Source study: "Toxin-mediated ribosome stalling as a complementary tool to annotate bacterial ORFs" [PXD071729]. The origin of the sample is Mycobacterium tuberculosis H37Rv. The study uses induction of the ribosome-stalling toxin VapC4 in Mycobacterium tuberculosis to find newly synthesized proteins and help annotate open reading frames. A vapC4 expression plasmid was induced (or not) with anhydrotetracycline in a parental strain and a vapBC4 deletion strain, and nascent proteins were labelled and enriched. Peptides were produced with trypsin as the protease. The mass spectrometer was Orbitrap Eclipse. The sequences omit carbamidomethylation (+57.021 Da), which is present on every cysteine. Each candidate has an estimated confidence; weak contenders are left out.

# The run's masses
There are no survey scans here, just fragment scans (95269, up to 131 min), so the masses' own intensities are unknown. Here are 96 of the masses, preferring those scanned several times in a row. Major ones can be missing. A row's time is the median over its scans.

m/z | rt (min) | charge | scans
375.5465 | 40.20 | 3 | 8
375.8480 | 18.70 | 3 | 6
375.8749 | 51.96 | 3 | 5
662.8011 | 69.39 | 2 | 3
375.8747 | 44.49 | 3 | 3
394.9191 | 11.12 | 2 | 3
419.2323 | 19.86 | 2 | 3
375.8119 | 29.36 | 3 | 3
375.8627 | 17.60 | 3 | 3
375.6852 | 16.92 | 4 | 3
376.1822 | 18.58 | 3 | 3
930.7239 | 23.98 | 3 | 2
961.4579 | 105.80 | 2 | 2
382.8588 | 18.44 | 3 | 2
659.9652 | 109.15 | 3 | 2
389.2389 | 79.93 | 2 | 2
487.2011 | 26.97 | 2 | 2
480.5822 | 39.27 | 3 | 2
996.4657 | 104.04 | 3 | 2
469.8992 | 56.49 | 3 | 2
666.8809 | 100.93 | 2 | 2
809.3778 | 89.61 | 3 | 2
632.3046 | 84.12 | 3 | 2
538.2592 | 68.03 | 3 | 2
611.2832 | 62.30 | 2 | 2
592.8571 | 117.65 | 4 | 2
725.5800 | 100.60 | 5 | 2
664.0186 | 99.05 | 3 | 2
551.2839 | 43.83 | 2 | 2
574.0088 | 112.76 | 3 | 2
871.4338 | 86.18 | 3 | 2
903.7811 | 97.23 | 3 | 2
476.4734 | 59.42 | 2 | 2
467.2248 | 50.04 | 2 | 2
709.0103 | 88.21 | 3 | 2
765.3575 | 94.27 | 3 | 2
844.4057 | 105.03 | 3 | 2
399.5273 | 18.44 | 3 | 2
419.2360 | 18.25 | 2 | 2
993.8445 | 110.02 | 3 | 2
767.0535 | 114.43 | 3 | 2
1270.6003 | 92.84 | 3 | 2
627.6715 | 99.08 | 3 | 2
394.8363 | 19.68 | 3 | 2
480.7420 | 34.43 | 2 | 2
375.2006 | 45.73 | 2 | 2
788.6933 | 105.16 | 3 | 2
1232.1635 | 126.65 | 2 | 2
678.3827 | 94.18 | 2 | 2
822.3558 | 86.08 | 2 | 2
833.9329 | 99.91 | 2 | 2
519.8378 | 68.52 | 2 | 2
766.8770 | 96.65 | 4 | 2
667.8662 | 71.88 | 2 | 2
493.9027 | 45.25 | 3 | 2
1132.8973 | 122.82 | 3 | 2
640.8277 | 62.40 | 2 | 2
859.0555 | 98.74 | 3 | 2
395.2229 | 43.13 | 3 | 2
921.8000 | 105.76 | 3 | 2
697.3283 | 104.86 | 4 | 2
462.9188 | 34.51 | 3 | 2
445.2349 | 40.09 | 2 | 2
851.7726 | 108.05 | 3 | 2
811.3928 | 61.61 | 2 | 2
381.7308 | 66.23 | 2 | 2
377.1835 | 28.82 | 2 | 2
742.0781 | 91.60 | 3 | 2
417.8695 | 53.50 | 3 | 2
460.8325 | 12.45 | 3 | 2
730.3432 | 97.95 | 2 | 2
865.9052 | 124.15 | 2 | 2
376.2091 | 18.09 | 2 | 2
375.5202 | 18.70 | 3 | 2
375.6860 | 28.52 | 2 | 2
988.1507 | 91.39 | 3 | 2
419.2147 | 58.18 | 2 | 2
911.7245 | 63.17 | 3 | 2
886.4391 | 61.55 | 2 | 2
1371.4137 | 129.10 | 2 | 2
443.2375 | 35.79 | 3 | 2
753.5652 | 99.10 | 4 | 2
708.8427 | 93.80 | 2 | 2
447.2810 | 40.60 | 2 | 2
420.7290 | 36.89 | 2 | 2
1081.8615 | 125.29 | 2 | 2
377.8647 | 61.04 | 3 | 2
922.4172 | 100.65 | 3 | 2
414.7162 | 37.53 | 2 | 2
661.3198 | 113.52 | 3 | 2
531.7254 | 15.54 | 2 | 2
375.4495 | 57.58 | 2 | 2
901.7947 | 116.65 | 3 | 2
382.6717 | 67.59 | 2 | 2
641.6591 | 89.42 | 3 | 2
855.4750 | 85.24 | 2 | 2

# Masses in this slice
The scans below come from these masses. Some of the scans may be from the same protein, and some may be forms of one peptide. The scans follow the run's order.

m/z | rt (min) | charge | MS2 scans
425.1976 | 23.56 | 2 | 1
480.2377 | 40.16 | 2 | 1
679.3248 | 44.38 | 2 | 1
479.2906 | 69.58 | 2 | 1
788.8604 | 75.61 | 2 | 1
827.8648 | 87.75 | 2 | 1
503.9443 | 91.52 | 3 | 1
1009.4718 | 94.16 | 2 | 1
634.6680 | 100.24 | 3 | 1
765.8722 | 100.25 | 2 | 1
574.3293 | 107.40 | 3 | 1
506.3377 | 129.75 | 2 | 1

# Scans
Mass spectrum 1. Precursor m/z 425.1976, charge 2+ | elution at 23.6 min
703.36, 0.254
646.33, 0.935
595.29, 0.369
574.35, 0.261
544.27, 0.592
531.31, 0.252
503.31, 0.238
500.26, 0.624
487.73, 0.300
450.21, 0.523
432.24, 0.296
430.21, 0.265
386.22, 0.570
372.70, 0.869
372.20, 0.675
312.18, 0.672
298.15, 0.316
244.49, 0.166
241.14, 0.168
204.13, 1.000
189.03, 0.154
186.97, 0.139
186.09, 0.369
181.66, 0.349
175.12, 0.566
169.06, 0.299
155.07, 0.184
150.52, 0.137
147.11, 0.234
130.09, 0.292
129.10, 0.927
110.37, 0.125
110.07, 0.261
ID: unknown

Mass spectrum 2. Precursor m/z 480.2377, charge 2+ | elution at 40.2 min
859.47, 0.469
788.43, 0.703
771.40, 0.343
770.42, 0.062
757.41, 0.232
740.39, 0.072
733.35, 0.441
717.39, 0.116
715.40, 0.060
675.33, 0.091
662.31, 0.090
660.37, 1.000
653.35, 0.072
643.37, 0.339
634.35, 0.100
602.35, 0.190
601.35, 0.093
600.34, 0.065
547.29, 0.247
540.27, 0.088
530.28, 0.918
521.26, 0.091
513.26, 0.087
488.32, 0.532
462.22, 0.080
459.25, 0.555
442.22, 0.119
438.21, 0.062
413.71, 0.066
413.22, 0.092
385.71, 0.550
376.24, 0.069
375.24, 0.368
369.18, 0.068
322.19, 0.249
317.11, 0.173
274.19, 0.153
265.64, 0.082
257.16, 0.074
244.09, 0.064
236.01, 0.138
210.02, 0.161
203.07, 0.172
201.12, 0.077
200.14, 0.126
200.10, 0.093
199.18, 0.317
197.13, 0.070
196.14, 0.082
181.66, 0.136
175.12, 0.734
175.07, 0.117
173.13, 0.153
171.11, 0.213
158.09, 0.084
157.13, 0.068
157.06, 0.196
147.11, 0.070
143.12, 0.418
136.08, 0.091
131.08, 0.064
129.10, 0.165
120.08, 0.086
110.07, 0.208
ID: SDNLAHFR
Confidence in the match: secure, 99%
From: Uncharacterized protein Rv0883c (Rv0883c, P9WKQ7)
Labelled peaks: y4 = 530.28 | y1 = 175.12 | y3 = 459.25 | y5 = 643.37 | y2 = 322.19 | y6 = 757.41 | Imm-H = 110.07 | b3 = 317.11 | b2 = 203.07 | y3-NH3 = 442.22 | a2 = 175.07 | y4-NH3 = 513.26 | Imm-F = 120.08 | y1-NH3 = 158.09 | y4²⁺ = 265.64 | y6-NH3 = 740.39
Looks chimeric with: VAQGDLTVR/2 at m/z 479.77, with b2 = 171.11 | y2 = 274.19 | y3 = 375.24 | y4 = 488.32 | y6 = 660.37 | y7 = 788.43 | y8 = 859.47

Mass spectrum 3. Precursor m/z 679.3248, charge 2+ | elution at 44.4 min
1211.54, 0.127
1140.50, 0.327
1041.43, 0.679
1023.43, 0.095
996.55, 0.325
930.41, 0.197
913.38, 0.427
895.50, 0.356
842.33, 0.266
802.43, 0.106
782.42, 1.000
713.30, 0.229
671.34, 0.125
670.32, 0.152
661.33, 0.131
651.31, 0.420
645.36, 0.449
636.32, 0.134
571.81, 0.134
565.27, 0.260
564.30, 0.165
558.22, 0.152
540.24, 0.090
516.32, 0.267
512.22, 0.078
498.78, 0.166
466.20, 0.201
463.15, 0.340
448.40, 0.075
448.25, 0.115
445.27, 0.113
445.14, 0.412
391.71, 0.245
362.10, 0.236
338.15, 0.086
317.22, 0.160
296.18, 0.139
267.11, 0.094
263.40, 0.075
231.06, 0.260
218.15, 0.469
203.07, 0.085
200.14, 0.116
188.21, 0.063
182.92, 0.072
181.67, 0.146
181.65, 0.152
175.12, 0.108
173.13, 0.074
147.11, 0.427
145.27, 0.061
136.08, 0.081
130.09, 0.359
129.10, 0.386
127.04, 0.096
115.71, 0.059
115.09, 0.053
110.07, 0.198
ID: DDMTLHEAQVAK
Confidence in the match: secure, 99%
From: Methoxy mycolic acid synthase MmaA3 (mmaA3, P0CH91)
Labelled peaks: y7 = 782.42 | b9 = 1041.43 | y2 = 218.15 | y6 = 645.36 | b8 = 913.38 | y1 = 147.11 | b4-H2O = 445.14 | y1-H2O = 129.10 | y1-NH3 = 130.09 | y8 = 895.50 | b4 = 463.15 | b10 = 1140.50 | y9 = 996.55 | y5 = 516.32 | b7 = 842.33 | b2 = 231.06 | y7²⁺ = 391.71 | b3 = 362.10 | b6 = 713.30 | HEAQ internal = 466.20 | Imm-H = 110.07 | y9²⁺ = 498.78 | y10²⁺ = 564.30 | y3 = 317.22 | b5-H2O = 558.22 | p-H2O²⁺ = 670.32 | b11 = 1211.54 | y2-H2O = 200.14 | y8²⁺ = 448.25 | y4 = 445.27 | b9-H2O = 1023.43 | HE internal = 267.11 | HEA internal = 338.15 | a2 = 203.07

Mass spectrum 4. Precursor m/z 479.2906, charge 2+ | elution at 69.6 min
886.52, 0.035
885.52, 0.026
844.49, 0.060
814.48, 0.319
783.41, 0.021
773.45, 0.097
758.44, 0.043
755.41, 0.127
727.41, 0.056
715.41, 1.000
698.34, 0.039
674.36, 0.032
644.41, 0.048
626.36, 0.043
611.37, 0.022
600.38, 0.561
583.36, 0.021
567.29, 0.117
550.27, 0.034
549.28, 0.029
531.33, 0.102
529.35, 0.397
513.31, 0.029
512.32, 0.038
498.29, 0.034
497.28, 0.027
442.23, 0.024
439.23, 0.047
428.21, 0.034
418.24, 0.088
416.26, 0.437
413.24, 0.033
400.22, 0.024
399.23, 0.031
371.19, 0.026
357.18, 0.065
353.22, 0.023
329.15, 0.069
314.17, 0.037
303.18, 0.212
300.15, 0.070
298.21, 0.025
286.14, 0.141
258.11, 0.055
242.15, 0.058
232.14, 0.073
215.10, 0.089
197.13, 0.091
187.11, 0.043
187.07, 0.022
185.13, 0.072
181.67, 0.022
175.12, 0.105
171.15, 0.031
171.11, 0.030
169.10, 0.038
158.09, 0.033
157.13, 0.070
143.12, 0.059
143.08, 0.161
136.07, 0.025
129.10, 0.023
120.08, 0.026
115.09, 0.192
ID: LAELLGVSR
Confidence in the match: probable, 90%
From: HTH-type transcriptional regulator Mce2R (mce2R, P9WMG5)
Labelled peaks: y1 = 175.12 | y5 = 531.33 | y7 = 773.45 | y4 = 418.24 | b2 = 185.13 | a2 = 157.13 | y8 = 844.49 | y6 = 644.41 | b3 = 314.17 | y1-NH3 = 158.09 | y5-H2O = 513.31

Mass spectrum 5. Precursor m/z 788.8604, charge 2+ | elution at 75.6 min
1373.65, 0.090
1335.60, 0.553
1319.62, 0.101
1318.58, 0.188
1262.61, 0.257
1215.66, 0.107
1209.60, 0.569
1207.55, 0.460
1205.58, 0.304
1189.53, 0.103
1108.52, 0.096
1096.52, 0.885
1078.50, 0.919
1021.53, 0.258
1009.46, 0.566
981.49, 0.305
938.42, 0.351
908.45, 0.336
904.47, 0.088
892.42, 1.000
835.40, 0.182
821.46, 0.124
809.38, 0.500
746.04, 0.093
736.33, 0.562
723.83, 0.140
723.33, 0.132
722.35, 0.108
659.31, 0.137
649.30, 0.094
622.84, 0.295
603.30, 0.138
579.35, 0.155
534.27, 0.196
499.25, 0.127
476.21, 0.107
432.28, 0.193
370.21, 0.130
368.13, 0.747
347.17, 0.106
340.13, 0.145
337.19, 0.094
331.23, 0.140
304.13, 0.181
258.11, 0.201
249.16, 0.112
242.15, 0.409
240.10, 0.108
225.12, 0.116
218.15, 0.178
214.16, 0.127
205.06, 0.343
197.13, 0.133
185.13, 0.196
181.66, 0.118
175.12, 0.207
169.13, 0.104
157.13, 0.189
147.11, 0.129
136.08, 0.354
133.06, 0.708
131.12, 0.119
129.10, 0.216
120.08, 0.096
ID: M(+15.99)GYIDCNQFTLAK
Confidence in the match: secure, 99%
From: Methoxy mycolic acid synthase MmaA3 (mmaA3, P0CH91)
Labelled peaks: y9-H2O = 1078.50 | y9 = 1096.52 | b3 = 368.13 | y10 = 1209.60 | Imm-Y = 136.08 | b2 = 205.06 | y8 = 981.49 | y1-H2O = 129.10 | y4 = 432.28 | b3-CH4SO = 304.13 | y2 = 218.15 | y5 = 579.35 | a3 = 340.13 | y3 = 331.23 | y1 = 147.11 | y7 = 821.46 | Imm-F = 120.08

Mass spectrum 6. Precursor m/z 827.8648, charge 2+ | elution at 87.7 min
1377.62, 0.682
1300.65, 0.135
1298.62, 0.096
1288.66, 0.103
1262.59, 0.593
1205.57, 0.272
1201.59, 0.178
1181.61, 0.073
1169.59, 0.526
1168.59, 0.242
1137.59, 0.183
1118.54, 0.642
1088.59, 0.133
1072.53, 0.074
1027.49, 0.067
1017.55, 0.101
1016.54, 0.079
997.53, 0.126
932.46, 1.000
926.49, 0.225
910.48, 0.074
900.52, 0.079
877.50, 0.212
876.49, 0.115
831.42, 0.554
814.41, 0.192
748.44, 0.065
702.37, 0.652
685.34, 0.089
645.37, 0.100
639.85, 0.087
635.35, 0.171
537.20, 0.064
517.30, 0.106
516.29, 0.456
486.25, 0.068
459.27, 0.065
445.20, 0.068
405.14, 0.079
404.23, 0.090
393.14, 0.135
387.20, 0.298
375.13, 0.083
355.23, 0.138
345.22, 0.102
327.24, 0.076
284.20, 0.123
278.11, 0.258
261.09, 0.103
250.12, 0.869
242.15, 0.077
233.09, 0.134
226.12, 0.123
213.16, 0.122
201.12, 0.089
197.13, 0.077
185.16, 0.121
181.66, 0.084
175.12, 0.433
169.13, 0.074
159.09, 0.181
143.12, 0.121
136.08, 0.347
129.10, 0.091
ID: NYDGSWTEWGNAVR
Confidence in the match: secure, 99%
From: Putative thiosulfate sulfurtransferase SseA (sseA, P9WHF7)
Labelled peaks: y8 = 932.46 | a2 = 250.12 | y12 = 1377.62 | y6 = 702.37 | y9 = 1118.54 | y11 = 1262.59 | y7 = 831.42 | y5 = 516.29 | y1 = 175.12 | Imm-Y = 136.08 | y10 = 1205.57 | b2 = 278.11 | Imm-W = 159.09 | b3 = 393.14 | b2-NH3 = 261.09 | y3 = 345.22 | y6-NH3 = 685.34 | b3-H2O = 375.13 | y4 = 459.27 | b5 = 537.20
Looks chimeric with: GLANEPYCLPYTVR/2 at m/z 826.91, with b3 = 242.15 | y5 = 635.35 | y6 = 748.44 | y9 = 1168.59

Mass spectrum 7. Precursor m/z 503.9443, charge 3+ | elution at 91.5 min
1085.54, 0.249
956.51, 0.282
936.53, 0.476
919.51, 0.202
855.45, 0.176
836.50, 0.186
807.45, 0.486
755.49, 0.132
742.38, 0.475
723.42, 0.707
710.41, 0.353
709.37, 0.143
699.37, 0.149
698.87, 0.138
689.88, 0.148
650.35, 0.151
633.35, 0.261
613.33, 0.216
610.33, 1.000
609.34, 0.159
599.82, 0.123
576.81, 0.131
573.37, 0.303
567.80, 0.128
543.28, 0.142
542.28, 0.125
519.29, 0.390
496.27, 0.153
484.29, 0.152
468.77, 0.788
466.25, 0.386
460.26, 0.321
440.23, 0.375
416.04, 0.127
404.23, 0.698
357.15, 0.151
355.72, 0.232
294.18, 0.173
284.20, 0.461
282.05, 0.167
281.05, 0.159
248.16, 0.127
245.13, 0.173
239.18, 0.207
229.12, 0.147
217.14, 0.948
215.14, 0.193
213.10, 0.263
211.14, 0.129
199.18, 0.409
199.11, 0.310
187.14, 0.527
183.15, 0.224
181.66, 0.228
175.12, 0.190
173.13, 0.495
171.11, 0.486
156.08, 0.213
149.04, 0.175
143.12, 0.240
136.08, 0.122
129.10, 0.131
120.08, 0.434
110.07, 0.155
ID: LPTIETIEEHVTK
Confidence in the match: secure, 99%
From: Methoxy mycolic acid synthase MmaA3 (mmaA3, P0CH91)
Labelled peaks: y6 = 742.38 | a3 = 284.20 | y12³⁺ = 466.25 | y8 = 956.51 | y9 = 1085.54 | a2 = 183.15 | y5 = 613.33 | y7 = 855.45 | b3-H2O = 294.18 | Imm-H = 110.07 | y4 = 484.29 | y11²⁺ = 650.35 | y12²⁺ 13C = 699.37 | y9²⁺ = 543.28 | y12²⁺ = 698.87 | y1-H2O = 129.10 | b2 = 211.14 | y2 = 248.16 | y10²⁺ = 599.82

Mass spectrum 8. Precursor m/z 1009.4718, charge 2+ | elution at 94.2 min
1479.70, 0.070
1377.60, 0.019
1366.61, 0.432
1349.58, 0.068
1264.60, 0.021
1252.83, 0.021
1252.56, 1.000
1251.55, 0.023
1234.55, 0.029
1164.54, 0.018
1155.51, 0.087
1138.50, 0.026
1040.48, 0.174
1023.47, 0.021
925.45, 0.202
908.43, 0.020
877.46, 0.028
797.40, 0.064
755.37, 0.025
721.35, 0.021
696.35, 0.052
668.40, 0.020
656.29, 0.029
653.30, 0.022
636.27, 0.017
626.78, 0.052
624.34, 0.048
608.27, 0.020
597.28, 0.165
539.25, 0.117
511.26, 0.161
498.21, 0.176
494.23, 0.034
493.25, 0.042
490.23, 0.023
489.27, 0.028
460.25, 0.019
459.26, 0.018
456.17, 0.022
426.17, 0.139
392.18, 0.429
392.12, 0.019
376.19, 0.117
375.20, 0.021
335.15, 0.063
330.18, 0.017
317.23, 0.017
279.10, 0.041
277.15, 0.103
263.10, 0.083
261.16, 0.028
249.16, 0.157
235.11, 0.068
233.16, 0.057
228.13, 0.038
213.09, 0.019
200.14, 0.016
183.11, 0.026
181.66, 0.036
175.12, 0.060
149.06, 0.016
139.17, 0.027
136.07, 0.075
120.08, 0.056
ID: LYDFINPDDQTVVYCR
Confidence in the match: secure, 99%
From: Putative thiosulfate sulfurtransferase SseA (sseA, P9WHF7)
Labelled peaks: y10 = 1252.56 | y11 = 1366.61 | b3 = 392.18 | y7 = 925.45 | y3 = 498.21 | y8 = 1040.48 | y4 = 597.28 | a4 = 511.26 | a2 = 249.16 | YDF internal = 426.17 | b4 = 539.25 | DFI internal = 376.19 | b2 = 277.15 | y9 = 1155.51 | DF internal = 263.10 | Imm-Y = 136.07 | y12 = 1479.70 | DF-CO internal = 235.11 | y11-NH3 = 1349.58 | y6 = 797.40 | y2 = 335.15 | y1 = 175.12 | FI-CO internal = 233.16 | Imm-F = 120.08 | y5 = 696.35 | y10²⁺ = 626.78 | YD internal = 279.10 | IN internal = 228.13 | PDDQTV internal = 656.29 | y10-H2O = 1234.55 | FI internal = 261.16 | DFIN internal = 490.23 | PDDQ internal = 456.17 | FIN internal = 375.20 | y8-NH3 = 1023.47 | y7-NH3 = 908.43 | PD internal = 213.09 | IN-CO internal = 200.14

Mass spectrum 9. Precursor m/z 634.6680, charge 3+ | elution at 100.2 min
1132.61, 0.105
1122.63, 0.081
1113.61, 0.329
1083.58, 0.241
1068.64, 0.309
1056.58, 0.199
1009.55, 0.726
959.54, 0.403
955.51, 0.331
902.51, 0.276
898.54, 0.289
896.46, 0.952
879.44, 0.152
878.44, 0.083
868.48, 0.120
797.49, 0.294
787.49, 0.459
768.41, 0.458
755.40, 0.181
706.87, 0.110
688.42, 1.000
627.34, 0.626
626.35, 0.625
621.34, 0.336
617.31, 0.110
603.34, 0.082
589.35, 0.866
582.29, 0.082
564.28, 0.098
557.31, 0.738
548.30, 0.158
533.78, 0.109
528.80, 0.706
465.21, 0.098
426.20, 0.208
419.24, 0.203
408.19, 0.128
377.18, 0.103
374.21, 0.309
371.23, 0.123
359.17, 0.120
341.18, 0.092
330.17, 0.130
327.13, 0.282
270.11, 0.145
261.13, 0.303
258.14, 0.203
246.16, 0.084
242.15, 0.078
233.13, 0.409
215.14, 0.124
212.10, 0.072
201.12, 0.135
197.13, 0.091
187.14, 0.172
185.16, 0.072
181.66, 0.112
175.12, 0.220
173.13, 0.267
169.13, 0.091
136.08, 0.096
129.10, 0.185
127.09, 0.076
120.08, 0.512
ID: AGFTITDIQSLQPHFAR
Confidence in the match: secure, 99%
From: Methoxy mycolic acid synthase MmaA3 (mmaA3, P0CH91)
Labelled peaks: y5 = 627.34 | Imm-F = 120.08 | y8 = 955.51 | y9 = 1083.58 | y1 = 175.12 | y6 = 755.40 | b4-H2O = 359.17 | y7 = 868.48 | y12²⁺ = 706.87 | y9-NH3²⁺ = 533.78 | b4 = 377.18 | y2 = 246.16
Looks chimeric with: GVGPGDVVGIMLR/2 at m/z 635.35, with y3 = 419.24 | b7 = 582.29 | y5 = 589.35 | y6 = 688.42 | y7 = 787.49 | y8 = 902.51 | y9 = 959.54 | y10 = 1056.58 | y11 = 1113.61

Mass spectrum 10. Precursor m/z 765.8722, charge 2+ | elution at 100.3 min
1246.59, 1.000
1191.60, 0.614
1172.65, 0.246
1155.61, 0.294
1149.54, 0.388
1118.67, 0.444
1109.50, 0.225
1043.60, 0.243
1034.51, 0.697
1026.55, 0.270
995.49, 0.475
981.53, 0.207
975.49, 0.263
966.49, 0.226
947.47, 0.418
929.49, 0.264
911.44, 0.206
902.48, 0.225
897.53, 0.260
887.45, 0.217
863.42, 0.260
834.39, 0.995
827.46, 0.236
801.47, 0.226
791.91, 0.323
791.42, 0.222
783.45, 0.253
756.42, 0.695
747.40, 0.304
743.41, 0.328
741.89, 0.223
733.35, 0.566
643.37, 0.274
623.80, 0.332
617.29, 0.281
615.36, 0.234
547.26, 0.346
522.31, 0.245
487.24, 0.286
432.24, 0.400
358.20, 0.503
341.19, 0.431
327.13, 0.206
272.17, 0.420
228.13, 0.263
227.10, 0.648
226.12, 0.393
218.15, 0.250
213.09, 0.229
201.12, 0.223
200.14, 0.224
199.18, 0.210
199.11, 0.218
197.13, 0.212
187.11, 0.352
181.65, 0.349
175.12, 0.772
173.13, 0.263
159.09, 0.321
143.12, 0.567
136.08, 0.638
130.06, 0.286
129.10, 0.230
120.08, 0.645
ID: GLNPDSLTWDAWR
Confidence in the match: secure, 99%
From: Uncharacterized protein Rv0883c (Rv0883c, P9WKQ7)
Labelled peaks: y10 = 1246.59 | y6 = 834.39 | y1 = 175.12 | y8 = 1034.51 | a2 = 143.12 | y5 = 733.35 | y7 = 947.47 | y3 = 432.24 | y9 = 1149.54 | y4 = 547.26 | y10²⁺ = 623.80 | Imm-W = 159.09 | b9-H2O = 966.49 | NPD internal = 327.13

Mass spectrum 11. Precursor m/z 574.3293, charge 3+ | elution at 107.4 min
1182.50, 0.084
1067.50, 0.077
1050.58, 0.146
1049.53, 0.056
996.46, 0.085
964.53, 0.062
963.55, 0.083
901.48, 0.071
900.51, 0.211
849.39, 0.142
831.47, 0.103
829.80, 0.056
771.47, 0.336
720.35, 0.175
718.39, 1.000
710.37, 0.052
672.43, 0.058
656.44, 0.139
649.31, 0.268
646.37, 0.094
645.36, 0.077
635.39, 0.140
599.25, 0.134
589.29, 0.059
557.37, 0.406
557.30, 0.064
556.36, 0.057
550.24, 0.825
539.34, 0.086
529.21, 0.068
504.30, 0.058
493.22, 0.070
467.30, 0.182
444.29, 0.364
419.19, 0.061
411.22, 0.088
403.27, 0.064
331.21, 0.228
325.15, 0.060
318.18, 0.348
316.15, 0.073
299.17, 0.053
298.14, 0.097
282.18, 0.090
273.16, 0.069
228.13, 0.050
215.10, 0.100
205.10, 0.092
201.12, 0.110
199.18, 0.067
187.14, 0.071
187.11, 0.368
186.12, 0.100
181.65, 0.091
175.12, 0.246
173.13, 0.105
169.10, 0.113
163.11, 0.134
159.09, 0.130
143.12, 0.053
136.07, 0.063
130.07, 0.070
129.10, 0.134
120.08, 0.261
ID: GKPAIPAWEDVLLGVR
Confidence in the match: secure, 99%
From: Uncharacterized protein Rv0883c (Rv0883c, P9WKQ7)
Labelled peaks: y5 = 557.37 | y4 = 444.29 | y7 = 771.47 | y1 = 175.12 | y3 = 331.21 | y8 = 900.51 | b5 = 467.30 | b7 = 635.39 | y6 = 656.44 | PAWED internal = 599.25 | Imm-W = 159.09 | b2-NH3 = 169.10 | b2 = 186.12 | PAI internal = 282.18
Looks chimeric with: DVTIIDAFEAVGACSR/3 at m/z 575.28, with b2 = 215.10 | b3 = 316.15 | y4 = 493.22 | y5 = 550.24 | y6 = 649.31 | y8 = 849.39 | y9 = 996.46

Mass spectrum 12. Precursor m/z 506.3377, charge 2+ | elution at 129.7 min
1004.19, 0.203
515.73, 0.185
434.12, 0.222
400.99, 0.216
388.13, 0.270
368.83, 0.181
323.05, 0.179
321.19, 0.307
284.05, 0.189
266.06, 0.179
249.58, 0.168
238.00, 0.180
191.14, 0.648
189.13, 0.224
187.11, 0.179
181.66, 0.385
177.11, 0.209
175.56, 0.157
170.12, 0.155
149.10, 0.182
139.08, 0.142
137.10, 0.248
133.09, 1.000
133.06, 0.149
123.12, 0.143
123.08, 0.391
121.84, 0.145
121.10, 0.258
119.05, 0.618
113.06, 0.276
ID: unidentified

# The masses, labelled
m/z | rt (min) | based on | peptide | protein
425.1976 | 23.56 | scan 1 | unknown | -
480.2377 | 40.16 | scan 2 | SDNLAHFR | Rv0883c
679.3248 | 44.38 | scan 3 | DDMTLHEAQVAK | mmaA3
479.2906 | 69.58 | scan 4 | LAELLGVSR | mce2R
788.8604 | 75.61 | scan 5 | M(+15.99)GYIDCNQFTLAK | mmaA3
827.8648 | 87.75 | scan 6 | NYDGSWTEWGNAVR | sseA
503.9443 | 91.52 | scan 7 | LPTIETIEEHVTK | mmaA3
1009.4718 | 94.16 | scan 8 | LYDFINPDDQTVVYCR | sseA
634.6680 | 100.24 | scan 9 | AGFTITDIQSLQPHFAR | mmaA3
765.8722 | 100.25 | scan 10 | GLNPDSLTWDAWR | Rv0883c
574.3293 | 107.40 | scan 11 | GKPAIPAWEDVLLGVR | Rv0883c
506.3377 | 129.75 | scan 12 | unknown | -

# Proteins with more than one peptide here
- Scans 2, 10 and 11: 3 peptides of Uncharacterized protein Rv0883c (Rv0883c, P9WKQ7). These scans cover residues 134-146, 163-170 and 233-248 of its 253 residues.
- Scans 3, 5, 7 and 9: 4 peptides of Methoxy mycolic acid synthase MmaA3 (mmaA3, P0CH91). These scans cover residues 47-58, 211-240 and 281-293 of its 293 residues.
- Scans 6 and 8: 2 peptides of Putative thiosulfate sulfurtransferase SseA (sseA, P9WHF7). These scans cover residues 231-246 and 269-282 of its 297 residues.